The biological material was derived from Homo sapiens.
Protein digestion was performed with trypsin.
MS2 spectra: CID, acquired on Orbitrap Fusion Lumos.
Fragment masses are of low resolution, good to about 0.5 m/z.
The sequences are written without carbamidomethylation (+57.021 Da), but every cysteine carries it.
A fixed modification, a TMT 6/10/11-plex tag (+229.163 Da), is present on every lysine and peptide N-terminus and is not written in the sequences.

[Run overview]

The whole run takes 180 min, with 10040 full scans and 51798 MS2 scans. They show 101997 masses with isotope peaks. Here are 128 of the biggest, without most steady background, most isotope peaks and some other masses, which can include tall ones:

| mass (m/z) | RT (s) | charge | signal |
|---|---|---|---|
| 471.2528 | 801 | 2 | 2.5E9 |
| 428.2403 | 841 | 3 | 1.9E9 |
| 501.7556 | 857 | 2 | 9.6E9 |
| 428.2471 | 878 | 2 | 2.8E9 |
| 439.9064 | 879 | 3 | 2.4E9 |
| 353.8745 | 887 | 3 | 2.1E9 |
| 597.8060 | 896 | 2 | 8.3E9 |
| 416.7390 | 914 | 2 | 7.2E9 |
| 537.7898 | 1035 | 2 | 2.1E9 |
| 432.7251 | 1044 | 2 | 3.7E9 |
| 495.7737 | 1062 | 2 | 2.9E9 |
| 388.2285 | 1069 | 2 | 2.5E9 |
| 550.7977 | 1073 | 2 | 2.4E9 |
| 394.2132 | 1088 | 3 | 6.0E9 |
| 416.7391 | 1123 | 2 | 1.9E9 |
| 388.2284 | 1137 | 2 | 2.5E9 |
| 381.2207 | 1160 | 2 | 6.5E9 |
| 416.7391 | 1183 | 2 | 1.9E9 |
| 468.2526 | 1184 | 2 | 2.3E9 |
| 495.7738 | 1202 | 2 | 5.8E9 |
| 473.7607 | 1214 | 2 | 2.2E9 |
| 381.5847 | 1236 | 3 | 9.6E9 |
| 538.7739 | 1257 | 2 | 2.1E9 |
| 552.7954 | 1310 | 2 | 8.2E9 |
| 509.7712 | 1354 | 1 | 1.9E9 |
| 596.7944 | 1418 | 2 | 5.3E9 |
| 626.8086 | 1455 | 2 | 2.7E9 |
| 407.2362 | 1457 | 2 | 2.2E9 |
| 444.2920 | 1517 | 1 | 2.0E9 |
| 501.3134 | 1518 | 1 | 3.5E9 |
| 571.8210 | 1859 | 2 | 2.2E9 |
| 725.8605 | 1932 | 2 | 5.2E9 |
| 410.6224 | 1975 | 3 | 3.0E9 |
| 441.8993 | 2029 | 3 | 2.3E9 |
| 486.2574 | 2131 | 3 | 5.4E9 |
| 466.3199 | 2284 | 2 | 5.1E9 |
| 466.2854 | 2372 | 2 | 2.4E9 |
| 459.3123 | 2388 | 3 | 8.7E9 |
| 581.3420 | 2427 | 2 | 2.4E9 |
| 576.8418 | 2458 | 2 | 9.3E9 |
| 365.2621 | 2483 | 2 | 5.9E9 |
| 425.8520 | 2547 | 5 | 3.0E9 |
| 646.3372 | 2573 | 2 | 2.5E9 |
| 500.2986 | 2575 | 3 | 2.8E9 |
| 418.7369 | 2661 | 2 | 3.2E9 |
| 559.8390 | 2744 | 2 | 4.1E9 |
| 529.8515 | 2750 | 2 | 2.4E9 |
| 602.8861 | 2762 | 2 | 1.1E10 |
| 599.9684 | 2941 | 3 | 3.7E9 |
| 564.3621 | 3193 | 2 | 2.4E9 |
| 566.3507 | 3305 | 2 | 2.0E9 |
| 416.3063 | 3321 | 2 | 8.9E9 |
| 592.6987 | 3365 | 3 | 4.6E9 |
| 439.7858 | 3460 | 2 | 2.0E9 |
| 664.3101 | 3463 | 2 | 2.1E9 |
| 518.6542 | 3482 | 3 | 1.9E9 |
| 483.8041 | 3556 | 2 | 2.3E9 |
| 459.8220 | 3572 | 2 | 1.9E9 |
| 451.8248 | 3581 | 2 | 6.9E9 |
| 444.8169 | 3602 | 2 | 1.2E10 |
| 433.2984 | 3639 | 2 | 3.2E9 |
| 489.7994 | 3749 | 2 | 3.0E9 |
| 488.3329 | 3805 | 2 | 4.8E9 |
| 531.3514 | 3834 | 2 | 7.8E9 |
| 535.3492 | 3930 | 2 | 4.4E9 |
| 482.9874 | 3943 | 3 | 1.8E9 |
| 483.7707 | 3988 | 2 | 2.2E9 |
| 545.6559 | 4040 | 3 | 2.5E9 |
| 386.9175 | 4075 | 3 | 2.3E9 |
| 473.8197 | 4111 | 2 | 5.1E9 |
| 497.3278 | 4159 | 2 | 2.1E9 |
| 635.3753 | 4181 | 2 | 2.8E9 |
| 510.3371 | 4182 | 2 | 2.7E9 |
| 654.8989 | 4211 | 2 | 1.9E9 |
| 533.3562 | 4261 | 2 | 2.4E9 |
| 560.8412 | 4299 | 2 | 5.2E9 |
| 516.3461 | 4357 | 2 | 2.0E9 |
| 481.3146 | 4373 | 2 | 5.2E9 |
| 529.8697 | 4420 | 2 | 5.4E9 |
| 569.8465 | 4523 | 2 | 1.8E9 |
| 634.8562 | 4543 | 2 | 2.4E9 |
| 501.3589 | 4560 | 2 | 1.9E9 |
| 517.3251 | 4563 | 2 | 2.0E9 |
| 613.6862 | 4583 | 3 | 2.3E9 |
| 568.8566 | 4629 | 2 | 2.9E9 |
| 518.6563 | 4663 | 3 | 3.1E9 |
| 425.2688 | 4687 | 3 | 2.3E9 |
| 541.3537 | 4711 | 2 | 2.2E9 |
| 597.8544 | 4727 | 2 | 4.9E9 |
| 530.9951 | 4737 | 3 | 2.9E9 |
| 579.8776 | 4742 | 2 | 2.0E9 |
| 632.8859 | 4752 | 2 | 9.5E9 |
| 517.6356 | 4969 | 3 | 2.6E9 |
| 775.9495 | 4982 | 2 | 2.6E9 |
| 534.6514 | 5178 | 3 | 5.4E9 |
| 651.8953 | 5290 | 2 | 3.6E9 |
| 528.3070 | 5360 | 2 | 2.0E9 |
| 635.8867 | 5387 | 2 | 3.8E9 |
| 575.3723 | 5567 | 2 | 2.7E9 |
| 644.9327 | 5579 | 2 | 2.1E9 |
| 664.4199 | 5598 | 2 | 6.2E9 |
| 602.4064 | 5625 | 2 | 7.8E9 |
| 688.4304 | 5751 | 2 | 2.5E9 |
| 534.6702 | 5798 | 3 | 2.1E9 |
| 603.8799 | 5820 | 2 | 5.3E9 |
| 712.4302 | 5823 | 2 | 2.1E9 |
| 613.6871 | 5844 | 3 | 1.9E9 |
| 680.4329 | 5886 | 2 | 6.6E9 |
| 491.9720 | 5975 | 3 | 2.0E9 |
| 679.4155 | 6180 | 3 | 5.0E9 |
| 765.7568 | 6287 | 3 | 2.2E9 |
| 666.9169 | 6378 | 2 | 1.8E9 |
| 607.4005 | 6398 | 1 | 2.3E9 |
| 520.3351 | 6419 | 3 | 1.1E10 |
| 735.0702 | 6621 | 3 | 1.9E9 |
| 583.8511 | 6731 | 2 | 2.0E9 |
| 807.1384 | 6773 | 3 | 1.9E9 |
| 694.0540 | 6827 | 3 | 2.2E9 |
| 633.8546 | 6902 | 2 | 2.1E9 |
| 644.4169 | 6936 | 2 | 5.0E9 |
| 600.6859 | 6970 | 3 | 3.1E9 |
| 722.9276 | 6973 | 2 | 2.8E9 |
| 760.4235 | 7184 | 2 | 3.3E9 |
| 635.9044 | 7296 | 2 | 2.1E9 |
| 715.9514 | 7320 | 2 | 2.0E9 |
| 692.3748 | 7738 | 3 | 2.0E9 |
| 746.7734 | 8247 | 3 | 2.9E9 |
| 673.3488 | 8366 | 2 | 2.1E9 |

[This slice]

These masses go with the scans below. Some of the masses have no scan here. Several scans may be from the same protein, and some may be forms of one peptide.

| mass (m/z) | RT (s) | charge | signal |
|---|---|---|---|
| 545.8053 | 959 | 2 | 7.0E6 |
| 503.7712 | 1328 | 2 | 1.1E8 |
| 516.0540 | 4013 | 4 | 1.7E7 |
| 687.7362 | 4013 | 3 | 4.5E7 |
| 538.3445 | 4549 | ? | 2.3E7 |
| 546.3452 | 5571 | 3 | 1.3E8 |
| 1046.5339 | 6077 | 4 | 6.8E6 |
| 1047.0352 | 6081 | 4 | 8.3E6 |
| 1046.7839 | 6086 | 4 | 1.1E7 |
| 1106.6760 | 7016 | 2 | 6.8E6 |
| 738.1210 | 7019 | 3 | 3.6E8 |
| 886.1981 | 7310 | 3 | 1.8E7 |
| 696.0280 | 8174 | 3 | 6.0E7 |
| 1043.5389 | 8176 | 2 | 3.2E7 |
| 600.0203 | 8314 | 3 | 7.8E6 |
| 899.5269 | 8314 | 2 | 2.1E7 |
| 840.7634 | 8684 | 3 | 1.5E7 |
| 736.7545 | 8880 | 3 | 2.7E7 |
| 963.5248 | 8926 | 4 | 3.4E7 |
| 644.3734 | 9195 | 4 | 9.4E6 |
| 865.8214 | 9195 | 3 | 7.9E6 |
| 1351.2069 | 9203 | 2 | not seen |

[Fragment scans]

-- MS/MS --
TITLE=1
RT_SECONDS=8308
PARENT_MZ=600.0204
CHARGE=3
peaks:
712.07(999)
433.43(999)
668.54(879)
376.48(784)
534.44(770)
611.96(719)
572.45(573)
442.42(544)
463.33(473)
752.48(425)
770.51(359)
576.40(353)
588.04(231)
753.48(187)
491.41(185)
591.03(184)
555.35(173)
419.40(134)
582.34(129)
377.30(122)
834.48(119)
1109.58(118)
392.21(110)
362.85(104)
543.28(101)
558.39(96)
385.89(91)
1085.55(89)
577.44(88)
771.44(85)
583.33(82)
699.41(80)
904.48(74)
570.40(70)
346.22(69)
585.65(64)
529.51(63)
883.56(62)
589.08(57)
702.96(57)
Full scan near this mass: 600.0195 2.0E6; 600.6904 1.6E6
Peak annotations:
m/z 376.48: y1 +K
m/z 463.33: y2 +S
m/z 576.40: y3 +L
m/z 572.45: b3 +TIQ
m/z 834.48: b5 +FD
m/z 491.41: b6 2+ +F
m/z 1109.58: b7 +Q
m/z 611.96: b8 2+ +I
m/z 668.54: b9 2+ +L
m/z 712.07: b10 2+ +S
m/z 558.39: y3-H2O
m/z 702.96: b10-H2O 2+
m/z 555.35: b7 2+ or b3-NH3
m/z 377.30: y1 M+1
m/z 577.44: y3 M+1
Proposed peptide: TIQFDFQILSK
Estimated probability: 99%
Source protein: Integrin alpha-5 (ITGA5, P08648)

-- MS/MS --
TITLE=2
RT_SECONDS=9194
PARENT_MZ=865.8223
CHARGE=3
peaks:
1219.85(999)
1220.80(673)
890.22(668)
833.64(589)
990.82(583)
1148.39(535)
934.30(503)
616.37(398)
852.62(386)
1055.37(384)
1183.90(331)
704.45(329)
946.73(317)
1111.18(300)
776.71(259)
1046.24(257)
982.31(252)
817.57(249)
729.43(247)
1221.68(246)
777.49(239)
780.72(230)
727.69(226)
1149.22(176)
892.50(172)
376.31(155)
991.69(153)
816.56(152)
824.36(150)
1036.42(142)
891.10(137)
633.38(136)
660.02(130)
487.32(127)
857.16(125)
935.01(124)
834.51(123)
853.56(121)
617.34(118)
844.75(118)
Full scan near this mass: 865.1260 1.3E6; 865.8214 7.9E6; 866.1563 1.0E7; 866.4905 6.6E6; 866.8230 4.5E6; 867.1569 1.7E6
Peak annotations: no assignments
Proposed peptide: no reliable match

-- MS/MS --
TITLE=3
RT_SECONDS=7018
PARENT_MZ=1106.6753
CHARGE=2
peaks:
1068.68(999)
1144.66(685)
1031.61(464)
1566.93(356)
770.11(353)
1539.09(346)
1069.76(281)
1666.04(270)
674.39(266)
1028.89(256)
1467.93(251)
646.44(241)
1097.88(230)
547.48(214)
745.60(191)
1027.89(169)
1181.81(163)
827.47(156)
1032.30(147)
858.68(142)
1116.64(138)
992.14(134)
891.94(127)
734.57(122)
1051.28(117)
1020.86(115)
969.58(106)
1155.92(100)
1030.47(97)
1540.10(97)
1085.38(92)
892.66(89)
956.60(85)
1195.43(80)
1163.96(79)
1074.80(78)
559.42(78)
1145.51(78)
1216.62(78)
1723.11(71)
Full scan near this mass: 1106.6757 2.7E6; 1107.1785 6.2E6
Peak annotations:
m/z 547.48: y3 +GNK
m/z 646.44: y4 +V
m/z 745.60: y5 +V
m/z 858.68: y6 +L
m/z 1068.68: y8 +PL
m/z 1181.81: y9 +I
m/z 1539.09: y10 +K
m/z 770.11: y10 2+
m/z 827.47: y11 2+ +D
m/z 891.94: y12 2+ +E
m/z 956.60: y13 2+ +E
m/z 559.42: b3 +AEE
m/z 674.39: b4 +D
m/z 1031.61: b5 +K
m/z 1144.66: b6 +I
m/z 1467.93: b9 +PLL
m/z 734.57: b9 2+
m/z 1566.93: b10 +V
m/z 1666.04: b11 +V
m/z 1723.11: b12 +G
m/z 1116.64: a6
m/z 1097.88: precursor-H2O 2+
m/z 1069.76: y8 M+1
m/z 1145.51: b6 M+1
m/z 1540.10: y10 M+1
Proposed peptide: AEEDKIPLLVVGNK
Estimated probability: 99%
Source protein: Ras-related protein Ral-B (RALB, P11234)

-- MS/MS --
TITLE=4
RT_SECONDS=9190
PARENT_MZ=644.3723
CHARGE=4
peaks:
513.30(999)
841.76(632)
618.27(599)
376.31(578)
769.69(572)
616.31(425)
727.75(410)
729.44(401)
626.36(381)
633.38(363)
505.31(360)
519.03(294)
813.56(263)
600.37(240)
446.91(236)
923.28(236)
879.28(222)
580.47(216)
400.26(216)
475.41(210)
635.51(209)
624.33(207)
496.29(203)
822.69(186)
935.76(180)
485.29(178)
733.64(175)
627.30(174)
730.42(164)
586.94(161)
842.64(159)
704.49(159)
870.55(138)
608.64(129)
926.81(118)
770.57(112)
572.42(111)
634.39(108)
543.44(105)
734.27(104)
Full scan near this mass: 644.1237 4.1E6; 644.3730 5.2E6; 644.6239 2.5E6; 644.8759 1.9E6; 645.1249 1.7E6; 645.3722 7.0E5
Peak annotations:
m/z 376.31: y1 +K
m/z 505.31: y2 +E
m/z 633.38: y3 +Q
m/z 704.49: y4 +A
m/z 769.69: y12 2+
m/z 841.76: y14 2+ +GS
m/z 923.28: y15 2+ +Y
m/z 616.31: b3 +AWE
m/z 729.44: b4 +L
m/z 624.33: b9 2+
m/z 822.69: b13 2+
m/z 879.28: b14 2+ +L
m/z 935.76: b15 2+ +I
m/z 634.39: y3 M+1
m/z 730.42: b4 M+1
Proposed peptide: AWELYGSPNALVLLIAQEK at M+1
Estimated probability: 90%
Source protein: Glutathione synthetase (GSS, P48637)

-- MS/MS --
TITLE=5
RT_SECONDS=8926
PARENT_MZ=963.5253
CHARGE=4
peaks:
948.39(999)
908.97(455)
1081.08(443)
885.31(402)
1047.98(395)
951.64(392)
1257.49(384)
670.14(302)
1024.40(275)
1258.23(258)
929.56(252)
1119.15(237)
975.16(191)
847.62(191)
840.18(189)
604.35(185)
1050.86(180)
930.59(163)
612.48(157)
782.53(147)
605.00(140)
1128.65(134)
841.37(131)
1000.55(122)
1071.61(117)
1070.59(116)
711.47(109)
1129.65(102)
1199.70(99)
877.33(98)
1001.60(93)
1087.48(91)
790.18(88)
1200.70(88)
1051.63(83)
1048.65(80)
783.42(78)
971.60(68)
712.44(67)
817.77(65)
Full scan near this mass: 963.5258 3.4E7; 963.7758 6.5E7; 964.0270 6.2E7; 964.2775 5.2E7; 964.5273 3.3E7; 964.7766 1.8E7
Peak annotations:
m/z 612.48: y5
m/z 711.47: y6 +V
m/z 782.53: y7 +A
m/z 929.56: y8 +F
m/z 1000.55: y9 +A
m/z 1128.65: y10 +Q
m/z 1199.70: y11 +A
m/z 1087.48: y21 2+
m/z 1257.49: y24 2+ +PQN[Deamidated]
m/z 971.60: b7
m/z 1070.59: b8 +V
m/z 604.35: b9 2+ +H
m/z 670.14: b10 2+ +M
m/z 840.18: b13 2+ +PQN[Deamidated]
m/z 1050.86: b17 2+
m/z 975.16: b26 3+
m/z 1047.98: b28 3+ +FA
m/z 783.42: y7 M+1
m/z 930.59: y8 M+1
m/z 1001.60: y9 M+1
m/z 1129.65: y10 M+1
m/z 1200.70: y11 M+1
Proposed peptide: VIGTLEEVHMPQN[Deamidated]GINHPGITALAQAFAVNPLLR
Estimated probability: 65%
Other possibilities: VIGTLEEVHMPQNGIN[Deamidated]HPGITALAQAFAVNPLLR, probability 10%
The peaks do not settle the modification site.
Source protein: Ran GTPase-activating protein 1 (RANGAP1, P46060), if the peptide is right

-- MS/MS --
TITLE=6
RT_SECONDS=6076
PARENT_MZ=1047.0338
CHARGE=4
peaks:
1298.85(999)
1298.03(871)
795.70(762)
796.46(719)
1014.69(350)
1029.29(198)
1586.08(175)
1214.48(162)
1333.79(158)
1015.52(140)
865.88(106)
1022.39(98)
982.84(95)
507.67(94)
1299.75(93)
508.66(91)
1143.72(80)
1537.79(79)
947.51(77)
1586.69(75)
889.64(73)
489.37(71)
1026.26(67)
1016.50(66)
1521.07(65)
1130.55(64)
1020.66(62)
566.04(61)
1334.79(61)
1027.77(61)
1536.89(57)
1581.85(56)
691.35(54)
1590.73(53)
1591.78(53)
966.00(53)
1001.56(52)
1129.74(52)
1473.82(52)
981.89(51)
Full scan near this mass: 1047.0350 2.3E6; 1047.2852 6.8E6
Peak annotations:
m/z 691.35: y4
m/z 1014.69: y7 +PPE
m/z 1143.72: y8 +E
m/z 1298.03: y20 2+
m/z 865.88: y20 3+
m/z 489.37: b3 +STA
m/z 795.70: b13 2+
m/z 1521.07: b25 2+
m/z 982.84: b8-H2O
m/z 1015.52: y7 M+1
Proposed peptide: STAPETAIECTQAPAPASEDEKVVVEPPEGEEK at M+2
Estimated probability: 45%
Other possibilities: STAPETAIECTQ[Deamidated]APAPASEDEKVVVEPPEGEEK at M+1, probability 15%
Either deamidation, or the instrument picked a heavier isotope.
Source protein: Chromodomain-helicase-DNA-binding protein 4 (CHD4, Q14839), if the peptide is right

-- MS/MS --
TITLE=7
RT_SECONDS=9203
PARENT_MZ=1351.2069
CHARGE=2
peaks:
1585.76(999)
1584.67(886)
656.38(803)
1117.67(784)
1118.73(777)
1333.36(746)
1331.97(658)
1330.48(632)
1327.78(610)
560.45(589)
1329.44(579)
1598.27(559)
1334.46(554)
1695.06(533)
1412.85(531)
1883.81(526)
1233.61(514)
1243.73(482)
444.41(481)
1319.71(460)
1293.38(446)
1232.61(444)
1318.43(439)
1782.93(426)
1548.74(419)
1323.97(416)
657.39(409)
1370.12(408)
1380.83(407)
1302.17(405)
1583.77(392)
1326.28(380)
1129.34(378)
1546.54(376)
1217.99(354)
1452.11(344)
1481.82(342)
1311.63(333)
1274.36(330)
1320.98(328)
Peak annotations:
m/z 560.45: y3 +AIK
m/z 1117.67: y7
m/z 1232.61: y8 +D
m/z 1331.97: y9 +V
m/z 1129.34: y17 2+
m/z 444.41: b2 +TI
m/z 656.38: b4 +PD
m/z 1583.77: b12
m/z 657.39: b4 M+1
Proposed peptide: TIPDYTSFNTVDEWLEAIK at M+1
Estimated probability: 40%
Source protein: Ephrin type-B receptor 2 (EPHB2, P29323), if the peptide is right

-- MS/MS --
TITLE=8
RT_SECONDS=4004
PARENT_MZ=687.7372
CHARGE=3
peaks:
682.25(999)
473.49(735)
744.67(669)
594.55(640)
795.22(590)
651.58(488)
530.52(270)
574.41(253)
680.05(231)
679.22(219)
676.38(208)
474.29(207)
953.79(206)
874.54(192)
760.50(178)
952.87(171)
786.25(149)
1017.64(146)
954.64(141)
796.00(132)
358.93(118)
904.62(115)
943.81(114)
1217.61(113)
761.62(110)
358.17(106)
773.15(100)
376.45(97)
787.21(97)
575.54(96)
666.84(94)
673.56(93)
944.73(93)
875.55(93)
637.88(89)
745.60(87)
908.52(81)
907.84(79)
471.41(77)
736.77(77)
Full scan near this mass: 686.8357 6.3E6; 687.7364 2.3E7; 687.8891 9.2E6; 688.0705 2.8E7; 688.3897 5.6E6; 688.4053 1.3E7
Peak annotations:
m/z 376.45: y1 +K
m/z 473.49: y2 +P
m/z 574.41: y3 +T
m/z 760.50: y5 +GE
m/z 874.54: y6 +N
m/z 673.56: y10 2+
m/z 358.93: b2 2+ +KE
m/z 530.52: b5 2+ +VML
m/z 594.55: b6 2+ +Q
m/z 651.58: b7 2+ +N
m/z 680.05: b8 2+ +G
m/z 744.67: b9 2+ +E
m/z 795.22: b10 2+ +T
m/z 786.25: b10-H2O 2+
m/z 575.54: y3 M+1
m/z 761.62: y5 M+1
m/z 875.55: y6 M+1
Proposed peptide: KEVMLQNGETPK
Estimated probability: 99%
Source protein: Chromodomain-helicase-DNA-binding protein 4 (CHD4, Q14839)

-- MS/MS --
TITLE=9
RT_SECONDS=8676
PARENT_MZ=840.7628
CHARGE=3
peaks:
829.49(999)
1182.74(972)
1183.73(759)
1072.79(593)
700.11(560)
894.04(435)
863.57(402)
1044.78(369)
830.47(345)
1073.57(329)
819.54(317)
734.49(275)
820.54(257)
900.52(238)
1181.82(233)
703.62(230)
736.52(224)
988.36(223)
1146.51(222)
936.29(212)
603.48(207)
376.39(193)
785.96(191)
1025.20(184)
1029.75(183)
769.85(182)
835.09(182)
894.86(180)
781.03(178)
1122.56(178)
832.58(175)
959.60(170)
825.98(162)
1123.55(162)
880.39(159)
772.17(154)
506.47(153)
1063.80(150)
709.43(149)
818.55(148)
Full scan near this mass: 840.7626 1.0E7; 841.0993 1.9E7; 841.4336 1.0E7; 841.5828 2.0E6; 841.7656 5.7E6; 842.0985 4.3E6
Peak annotations:
m/z 376.39: y1 +K
m/z 603.48: y4 +GLG
m/z 734.49: y5 +M
m/z 863.57: y6 +E
m/z 700.11: y11 2+
m/z 900.52: y15 2+
m/z 936.29: y16 2+ +A
m/z 1072.79: y18 2+ +SW
m/z 1122.56: b8
m/z 829.49: b13 2+
m/z 894.04: b14 2+ +E
m/z 959.60: b15 2+ +M
m/z 988.36: b16 2+ +G
m/z 1044.78: b17 2+ +L
m/z 832.58: b5-NH3
m/z 835.09: precursor-H2O 3+
Proposed peptide: FSWAQGTDTILADEMGLGK + a sodium ion in place of a proton (+21.982 Da) (site open)
Estimated probability: 40%
Source protein: Chromodomain-helicase-DNA-binding protein 4 (CHD4, Q14839) (or a close relative), if the peptide is right

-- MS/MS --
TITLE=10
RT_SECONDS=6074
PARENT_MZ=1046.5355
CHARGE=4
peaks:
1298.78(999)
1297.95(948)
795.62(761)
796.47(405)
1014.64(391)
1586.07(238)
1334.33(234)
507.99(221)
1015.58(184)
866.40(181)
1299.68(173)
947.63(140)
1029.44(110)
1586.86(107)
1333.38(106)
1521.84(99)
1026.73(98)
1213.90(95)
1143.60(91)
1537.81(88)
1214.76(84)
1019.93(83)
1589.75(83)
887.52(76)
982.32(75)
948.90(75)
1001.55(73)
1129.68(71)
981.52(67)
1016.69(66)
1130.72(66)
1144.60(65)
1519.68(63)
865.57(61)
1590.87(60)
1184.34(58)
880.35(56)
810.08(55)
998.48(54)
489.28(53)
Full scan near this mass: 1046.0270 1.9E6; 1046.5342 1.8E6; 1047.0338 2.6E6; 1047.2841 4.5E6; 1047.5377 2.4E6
Peak annotations:
m/z 1014.64: y7
m/z 507.99: y7 2+
m/z 1143.60: y8 +E
m/z 1213.90: y18 2+
m/z 1297.95: y20 2+ +PA
m/z 865.57: y20 3+
m/z 1333.38: y21 2+ +A
m/z 489.28: b3 +STA
m/z 887.52: b7
m/z 1589.75: b13
m/z 795.62: b13 2+
m/z 1015.58: y7 M+1
m/z 1144.60: y8 M+1
m/z 1590.87: b13 M+1
Proposed peptide: STAPETAIECTQAPAPASEDEKVVVEPPEGEEK
Estimated probability: 90%
Source protein: Chromodomain-helicase-DNA-binding protein 4 (CHD4, Q14839)

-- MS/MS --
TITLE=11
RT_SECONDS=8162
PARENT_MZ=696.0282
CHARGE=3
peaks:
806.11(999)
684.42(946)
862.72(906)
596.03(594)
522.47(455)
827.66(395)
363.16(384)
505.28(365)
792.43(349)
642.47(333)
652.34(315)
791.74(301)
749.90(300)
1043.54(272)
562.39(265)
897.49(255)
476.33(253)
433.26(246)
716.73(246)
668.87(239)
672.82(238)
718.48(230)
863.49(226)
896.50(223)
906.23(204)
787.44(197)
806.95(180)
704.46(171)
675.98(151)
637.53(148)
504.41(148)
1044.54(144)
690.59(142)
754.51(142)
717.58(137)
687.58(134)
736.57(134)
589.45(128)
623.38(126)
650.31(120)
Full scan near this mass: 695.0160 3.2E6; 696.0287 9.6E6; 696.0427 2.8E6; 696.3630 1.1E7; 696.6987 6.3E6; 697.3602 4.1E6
Peak annotations:
m/z 363.16: y3 +STR
m/z 476.33: y4 +L
m/z 589.45: y5 +L
m/z 736.57: y6 +F
m/z 896.50: y7 +C
m/z 650.31: y10 2+ +QQF
m/z 562.39: b3 +FNA
m/z 787.44: b6 +PGA
m/z 596.03: b9 2+ +QQF
m/z 675.98: b10 2+ +C
m/z 806.11: b12 2+ +FL
m/z 862.72: b13 2+ +L
m/z 906.23: b14 2+ +S
m/z 718.48: y6-H2O
m/z 522.47: y8 2+ or b8 2+
m/z 1043.54: y8 or b8
Proposed peptide: FNAPGAQQFCFLLSTR
Estimated probability: 99%
Source protein: Chromodomain-helicase-DNA-binding protein 4 (CHD4, Q14839) (or a close relative)

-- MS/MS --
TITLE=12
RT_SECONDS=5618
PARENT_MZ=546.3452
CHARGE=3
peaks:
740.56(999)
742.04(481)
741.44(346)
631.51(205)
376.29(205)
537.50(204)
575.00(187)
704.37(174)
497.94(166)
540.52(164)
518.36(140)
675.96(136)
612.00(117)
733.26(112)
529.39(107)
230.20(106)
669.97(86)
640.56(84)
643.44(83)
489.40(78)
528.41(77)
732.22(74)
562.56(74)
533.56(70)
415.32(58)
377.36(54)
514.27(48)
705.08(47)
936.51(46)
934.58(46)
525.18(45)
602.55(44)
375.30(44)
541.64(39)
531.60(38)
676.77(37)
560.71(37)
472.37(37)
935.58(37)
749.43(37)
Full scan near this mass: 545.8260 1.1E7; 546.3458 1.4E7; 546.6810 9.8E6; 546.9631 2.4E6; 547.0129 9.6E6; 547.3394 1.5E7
Peak annotations:
m/z 376.29: y1 +K
m/z 489.40: y2 +I
m/z 602.55: y3 +L
m/z 518.36: b5 2+
m/z 575.00: b6 2+ +L
m/z 631.51: b7 2+ +I
m/z 472.37: y2-NH3
m/z 540.52: precursor-H2O 3+
m/z 377.36: y1 M+1
Proposed peptide: EFKGDLIK
Estimated probability: 55%
Source protein: Pecanex-like protein 4 (PCNX4, Q63HM2), if the peptide is right

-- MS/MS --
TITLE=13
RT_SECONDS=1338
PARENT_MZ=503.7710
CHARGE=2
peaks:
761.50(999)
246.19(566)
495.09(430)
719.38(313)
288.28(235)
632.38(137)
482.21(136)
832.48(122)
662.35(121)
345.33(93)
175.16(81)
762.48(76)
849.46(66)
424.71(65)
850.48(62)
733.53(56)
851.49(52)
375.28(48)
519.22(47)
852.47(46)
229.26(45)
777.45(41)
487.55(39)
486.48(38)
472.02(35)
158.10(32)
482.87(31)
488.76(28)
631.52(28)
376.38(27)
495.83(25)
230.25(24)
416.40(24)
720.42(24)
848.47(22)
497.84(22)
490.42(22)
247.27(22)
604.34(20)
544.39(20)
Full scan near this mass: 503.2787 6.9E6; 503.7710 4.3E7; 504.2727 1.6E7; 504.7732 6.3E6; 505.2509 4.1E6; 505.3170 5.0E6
Peak annotations:
m/z 175.16: y1 +R
m/z 246.19: y2 +A
m/z 375.28: y3 +E
m/z 288.28: y5 2+ +SL
m/z 662.35: y6 +S
m/z 345.33: b1 +D
m/z 519.22: b3 +SS
m/z 632.38: b4 +L
m/z 761.50: b5 +E
m/z 832.48: b6 +A
m/z 158.10: y1-NH3
m/z 229.26: y2-NH3
m/z 604.34: a4
m/z 495.09: precursor-H2O 2+
m/z 762.48: b5 M+1
Proposed peptide: DSSLEAR
Estimated probability: 99%
Source protein: Serine/threonine-protein kinase 11-interacting protein (STK11IP, Q8N1F8)

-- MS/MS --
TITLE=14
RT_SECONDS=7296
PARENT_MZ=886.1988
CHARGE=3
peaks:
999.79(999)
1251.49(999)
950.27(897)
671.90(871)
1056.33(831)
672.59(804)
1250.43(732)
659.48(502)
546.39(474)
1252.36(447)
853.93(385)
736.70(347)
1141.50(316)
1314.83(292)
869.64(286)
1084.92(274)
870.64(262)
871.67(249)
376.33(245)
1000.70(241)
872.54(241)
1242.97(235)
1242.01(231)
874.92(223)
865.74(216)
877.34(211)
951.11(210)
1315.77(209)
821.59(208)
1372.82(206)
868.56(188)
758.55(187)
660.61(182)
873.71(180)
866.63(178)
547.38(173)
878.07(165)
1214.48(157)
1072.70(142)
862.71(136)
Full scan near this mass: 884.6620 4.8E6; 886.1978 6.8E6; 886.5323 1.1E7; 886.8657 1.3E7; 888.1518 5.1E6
Peak annotations:
m/z 376.33: y1 +K
m/z 546.39: y3 +GL
m/z 659.48: y4 +L
m/z 758.55: y5 +V
m/z 1072.70: y8 +GEQ
m/z 1314.83: y10 +EL
m/z 671.90: b7 2+
m/z 736.70: b8 2+ +E
m/z 821.59: b10 2+ +LG
m/z 950.27: b12 2+ +EQ
m/z 999.79: b13 2+ +V
m/z 1056.33: b14 2+ +L
m/z 1084.92: b15 2+ +G
m/z 1141.50: b16 2+ +L
m/z 868.56: y6-H2O
m/z 869.64: y6-NH3
m/z 547.38: y3 M+1
m/z 660.61: y4 M+1
m/z 1315.77: y10 M+1
Proposed peptide: LLREEKDELGEQVLGLK
Estimated probability: 99%
Source protein: E3 ubiquitin-protein ligase BRE1B (RNF40, O75150)

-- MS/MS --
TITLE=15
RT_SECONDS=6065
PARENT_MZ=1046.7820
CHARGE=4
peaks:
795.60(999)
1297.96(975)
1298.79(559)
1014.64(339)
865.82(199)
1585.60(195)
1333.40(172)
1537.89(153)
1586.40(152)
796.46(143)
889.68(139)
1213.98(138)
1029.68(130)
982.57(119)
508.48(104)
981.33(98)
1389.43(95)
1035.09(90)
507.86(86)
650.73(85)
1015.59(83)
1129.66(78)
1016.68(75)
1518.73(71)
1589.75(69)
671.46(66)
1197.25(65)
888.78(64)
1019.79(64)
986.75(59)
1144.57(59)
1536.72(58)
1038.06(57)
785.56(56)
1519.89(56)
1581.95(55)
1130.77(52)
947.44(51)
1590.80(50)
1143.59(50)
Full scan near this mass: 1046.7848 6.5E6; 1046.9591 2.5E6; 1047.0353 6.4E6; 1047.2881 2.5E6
Peak annotations:
m/z 1014.64: y7
m/z 507.86: y7 2+
m/z 1143.59: y8 +E
m/z 671.46: y10 2+ +VV
m/z 1213.98: y18 2+
m/z 1297.96: y20 2+ +PA
m/z 865.82: y20 3+
m/z 1333.40: y21 2+ +A
m/z 1518.73: b12
m/z 1589.75: b13 +A
m/z 795.60: b13 2+
m/z 1585.60: b26 2+
m/z 982.57: b8-H2O
m/z 1015.59: y7 M+1
m/z 1519.89: b12 M+1
m/z 1590.80: b13 M+1
Proposed peptide: STAPETAIECTQAPAPASEDEKVVVEPPEGEEK at M+1
Estimated probability: 50%
Source protein: Chromodomain-helicase-DNA-binding protein 4 (CHD4, Q14839), if the peptide is right

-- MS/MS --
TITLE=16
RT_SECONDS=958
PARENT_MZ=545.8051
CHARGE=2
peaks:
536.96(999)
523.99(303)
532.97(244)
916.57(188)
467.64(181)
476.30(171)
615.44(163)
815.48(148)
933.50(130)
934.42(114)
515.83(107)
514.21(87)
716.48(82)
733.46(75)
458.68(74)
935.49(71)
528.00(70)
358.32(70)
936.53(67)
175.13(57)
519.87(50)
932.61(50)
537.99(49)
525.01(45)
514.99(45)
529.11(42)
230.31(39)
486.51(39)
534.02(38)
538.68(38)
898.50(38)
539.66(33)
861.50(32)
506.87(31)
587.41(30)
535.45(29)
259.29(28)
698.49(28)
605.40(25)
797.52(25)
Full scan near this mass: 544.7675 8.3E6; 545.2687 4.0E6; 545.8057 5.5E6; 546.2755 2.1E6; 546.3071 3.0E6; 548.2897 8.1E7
Peak annotations:
m/z 175.13: y1 +R
m/z 476.30: y4 +TVT
m/z 605.40: y5 +E
m/z 733.46: y6 +Q
m/z 615.44: b3 +QQE
m/z 716.48: b4 +T
m/z 815.48: b5 +V
m/z 916.57: b6 +T
m/z 259.29: y2-NH3
m/z 698.49: b4-H2O
m/z 797.52: b5-H2O
m/z 898.50: b6-H2O
m/z 536.96: precursor-H2O 2+
Proposed peptide: QQETVTR
Estimated probability: 99%
Source protein: Centrobin (CNTROB, Q8N137)

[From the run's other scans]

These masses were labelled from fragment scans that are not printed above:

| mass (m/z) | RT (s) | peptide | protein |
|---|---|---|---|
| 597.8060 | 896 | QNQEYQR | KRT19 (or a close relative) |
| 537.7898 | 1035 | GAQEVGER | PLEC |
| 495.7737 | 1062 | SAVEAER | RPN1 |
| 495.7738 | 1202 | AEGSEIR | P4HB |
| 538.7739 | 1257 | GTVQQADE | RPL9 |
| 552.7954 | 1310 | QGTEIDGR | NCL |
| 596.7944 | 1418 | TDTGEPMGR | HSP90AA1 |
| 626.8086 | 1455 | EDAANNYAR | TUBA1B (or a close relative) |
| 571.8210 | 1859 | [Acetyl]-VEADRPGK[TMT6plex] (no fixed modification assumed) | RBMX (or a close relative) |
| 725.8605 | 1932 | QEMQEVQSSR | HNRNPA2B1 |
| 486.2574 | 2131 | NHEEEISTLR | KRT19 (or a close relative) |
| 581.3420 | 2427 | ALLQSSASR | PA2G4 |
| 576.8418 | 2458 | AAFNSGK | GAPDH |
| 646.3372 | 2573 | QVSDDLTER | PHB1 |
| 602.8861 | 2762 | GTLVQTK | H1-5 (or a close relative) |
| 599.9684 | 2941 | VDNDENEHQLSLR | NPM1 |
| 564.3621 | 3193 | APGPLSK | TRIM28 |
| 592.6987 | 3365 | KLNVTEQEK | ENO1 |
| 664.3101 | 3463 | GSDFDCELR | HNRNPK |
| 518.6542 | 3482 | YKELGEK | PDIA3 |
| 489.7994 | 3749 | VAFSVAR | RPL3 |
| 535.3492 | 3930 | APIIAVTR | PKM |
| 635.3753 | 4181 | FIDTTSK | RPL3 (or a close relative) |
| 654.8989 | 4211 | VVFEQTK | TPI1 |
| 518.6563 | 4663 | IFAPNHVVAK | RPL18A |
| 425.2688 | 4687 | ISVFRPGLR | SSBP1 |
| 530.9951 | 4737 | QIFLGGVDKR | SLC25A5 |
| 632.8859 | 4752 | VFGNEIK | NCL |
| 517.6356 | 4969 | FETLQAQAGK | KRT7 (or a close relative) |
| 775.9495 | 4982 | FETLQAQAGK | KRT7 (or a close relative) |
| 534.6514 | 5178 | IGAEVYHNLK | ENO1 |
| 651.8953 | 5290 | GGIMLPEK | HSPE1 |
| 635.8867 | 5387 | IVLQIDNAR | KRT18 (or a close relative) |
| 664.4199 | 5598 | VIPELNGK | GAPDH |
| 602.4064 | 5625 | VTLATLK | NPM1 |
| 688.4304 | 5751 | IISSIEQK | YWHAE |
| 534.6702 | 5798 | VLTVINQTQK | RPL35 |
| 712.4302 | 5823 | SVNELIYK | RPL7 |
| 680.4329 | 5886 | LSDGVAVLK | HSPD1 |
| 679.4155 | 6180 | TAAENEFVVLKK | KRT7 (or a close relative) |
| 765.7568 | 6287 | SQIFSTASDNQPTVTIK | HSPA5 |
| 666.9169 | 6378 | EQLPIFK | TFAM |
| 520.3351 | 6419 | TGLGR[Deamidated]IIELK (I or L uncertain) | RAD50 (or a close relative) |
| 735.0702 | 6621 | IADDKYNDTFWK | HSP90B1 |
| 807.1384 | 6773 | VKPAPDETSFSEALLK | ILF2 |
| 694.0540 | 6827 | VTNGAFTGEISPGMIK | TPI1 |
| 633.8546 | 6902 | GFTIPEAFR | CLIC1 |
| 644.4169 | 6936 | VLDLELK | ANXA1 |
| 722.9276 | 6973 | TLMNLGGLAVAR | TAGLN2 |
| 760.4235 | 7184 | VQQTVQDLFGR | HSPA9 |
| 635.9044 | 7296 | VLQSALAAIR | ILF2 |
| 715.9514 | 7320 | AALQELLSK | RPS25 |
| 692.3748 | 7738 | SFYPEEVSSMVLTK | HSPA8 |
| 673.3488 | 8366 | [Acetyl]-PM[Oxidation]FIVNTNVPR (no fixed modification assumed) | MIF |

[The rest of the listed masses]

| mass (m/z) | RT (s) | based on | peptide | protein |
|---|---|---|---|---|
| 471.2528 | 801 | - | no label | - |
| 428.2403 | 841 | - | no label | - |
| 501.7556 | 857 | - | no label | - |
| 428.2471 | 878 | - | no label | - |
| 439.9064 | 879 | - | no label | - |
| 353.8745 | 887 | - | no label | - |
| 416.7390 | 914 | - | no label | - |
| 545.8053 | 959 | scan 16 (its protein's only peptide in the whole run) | QQETVTR | CNTROB (rests on one peptide) |
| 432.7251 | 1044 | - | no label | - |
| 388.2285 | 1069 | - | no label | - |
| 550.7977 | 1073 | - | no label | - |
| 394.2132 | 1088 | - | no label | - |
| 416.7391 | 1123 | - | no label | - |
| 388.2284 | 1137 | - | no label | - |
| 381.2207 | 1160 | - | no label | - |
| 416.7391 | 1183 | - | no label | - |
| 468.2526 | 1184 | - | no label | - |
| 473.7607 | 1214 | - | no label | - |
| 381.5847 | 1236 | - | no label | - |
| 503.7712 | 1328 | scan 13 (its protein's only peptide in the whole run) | DSSLEAR | STK11IP (rests on one peptide) |
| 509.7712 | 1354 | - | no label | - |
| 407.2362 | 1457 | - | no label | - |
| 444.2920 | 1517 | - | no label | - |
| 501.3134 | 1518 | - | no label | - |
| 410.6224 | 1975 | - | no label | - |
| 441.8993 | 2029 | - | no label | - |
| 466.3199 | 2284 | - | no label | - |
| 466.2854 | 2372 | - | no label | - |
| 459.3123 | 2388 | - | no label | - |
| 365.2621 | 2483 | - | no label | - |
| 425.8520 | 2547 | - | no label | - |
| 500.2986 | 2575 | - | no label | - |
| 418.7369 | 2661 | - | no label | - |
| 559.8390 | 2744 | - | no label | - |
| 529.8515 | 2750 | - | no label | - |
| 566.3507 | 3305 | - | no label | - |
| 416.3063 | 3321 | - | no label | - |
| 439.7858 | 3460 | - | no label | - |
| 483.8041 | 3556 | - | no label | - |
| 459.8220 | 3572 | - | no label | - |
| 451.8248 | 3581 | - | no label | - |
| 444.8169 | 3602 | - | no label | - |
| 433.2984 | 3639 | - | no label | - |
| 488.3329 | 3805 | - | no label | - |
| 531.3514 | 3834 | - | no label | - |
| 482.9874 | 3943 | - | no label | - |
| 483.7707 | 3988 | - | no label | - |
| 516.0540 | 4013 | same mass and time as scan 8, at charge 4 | KEVMLQNGETPK | CHD4 |
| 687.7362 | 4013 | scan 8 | KEVMLQNGETPK | CHD4 |
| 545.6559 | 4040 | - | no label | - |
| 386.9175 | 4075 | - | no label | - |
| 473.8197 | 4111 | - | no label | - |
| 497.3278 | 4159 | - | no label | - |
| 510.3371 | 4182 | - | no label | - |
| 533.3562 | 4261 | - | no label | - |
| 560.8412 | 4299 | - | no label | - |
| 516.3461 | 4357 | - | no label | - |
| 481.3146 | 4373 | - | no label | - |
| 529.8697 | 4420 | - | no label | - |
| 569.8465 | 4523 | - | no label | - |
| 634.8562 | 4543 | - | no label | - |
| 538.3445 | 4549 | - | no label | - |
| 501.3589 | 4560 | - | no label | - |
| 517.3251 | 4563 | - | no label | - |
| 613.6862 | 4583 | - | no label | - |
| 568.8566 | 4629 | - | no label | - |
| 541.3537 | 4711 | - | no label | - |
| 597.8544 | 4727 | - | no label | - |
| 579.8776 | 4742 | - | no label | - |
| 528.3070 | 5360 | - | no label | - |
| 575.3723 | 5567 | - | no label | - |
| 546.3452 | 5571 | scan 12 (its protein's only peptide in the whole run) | EFKGDLIK (uncertain) | PCNX4, if the peptide is right (rests on one peptide) |
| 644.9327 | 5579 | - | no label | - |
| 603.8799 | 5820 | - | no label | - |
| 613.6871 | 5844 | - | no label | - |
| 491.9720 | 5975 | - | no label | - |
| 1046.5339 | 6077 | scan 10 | STAPETAIECTQAPAPASEDEKVVVEPPEGEEK | CHD4 |
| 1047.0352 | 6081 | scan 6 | STAPETAIECTQAPAPASEDEKVVVEPPEGEEK at M+2 (only a guess) | CHD4, if the peptide is right |
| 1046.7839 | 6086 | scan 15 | STAPETAIECTQAPAPASEDEKVVVEPPEGEEK at M+1 (uncertain) | CHD4, if the peptide is right |
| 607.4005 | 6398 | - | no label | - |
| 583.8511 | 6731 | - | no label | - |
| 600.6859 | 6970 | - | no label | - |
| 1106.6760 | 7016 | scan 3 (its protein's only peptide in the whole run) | AEEDKIPLLVVGNK | RALB (rests on one peptide) |
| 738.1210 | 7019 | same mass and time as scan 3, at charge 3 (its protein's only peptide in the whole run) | AEEDKIPLLVVGNK | RALB (rests on one peptide) |
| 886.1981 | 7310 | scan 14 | LLREEKDELGEQVLGLK | RNF40 |
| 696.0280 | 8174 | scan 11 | FNAPGAQQFCFLLSTR | CHD4 (or a close relative) |
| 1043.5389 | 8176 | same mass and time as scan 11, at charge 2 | FNAPGAQQFCFLLSTR | CHD4 (or a close relative) |
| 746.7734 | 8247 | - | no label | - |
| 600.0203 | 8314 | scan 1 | TIQFDFQILSK | ITGA5 |
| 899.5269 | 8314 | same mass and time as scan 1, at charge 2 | TIQFDFQILSK | ITGA5 |
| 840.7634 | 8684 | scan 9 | FSWAQGTDTILADEMGLGK + a sodium ion in place of a proton (+21.982 Da) (site open) (only a guess) | CHD4 (or a close relative), if the peptide is right |
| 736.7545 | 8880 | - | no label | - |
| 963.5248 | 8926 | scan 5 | VIGTLEEVHMPQN[Deamidated]GINHPGITALAQAFAVNPLLR (uncertain) | RANGAP1, if the peptide is right |
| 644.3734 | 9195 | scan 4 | AWELYGSPNALVLLIAQEK at M+1 | GSS |
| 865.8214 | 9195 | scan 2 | no label | - |
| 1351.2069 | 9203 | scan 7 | TIPDYTSFNTVDEWLEAIK at M+1 (only a guess) | EPHB2, if the peptide is right |

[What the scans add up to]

- Scans 8, 10 and 11: 3 peptides of Chromodomain-helicase-DNA-binding protein 4 (CHD4, Q14839). These scans cover residues 1112-1127, 1585-1617 and 1670-1681 of its 1912 residues. 1 of the peptides could also come from a close relative. Scans 6, 9 and 15 may belong here too.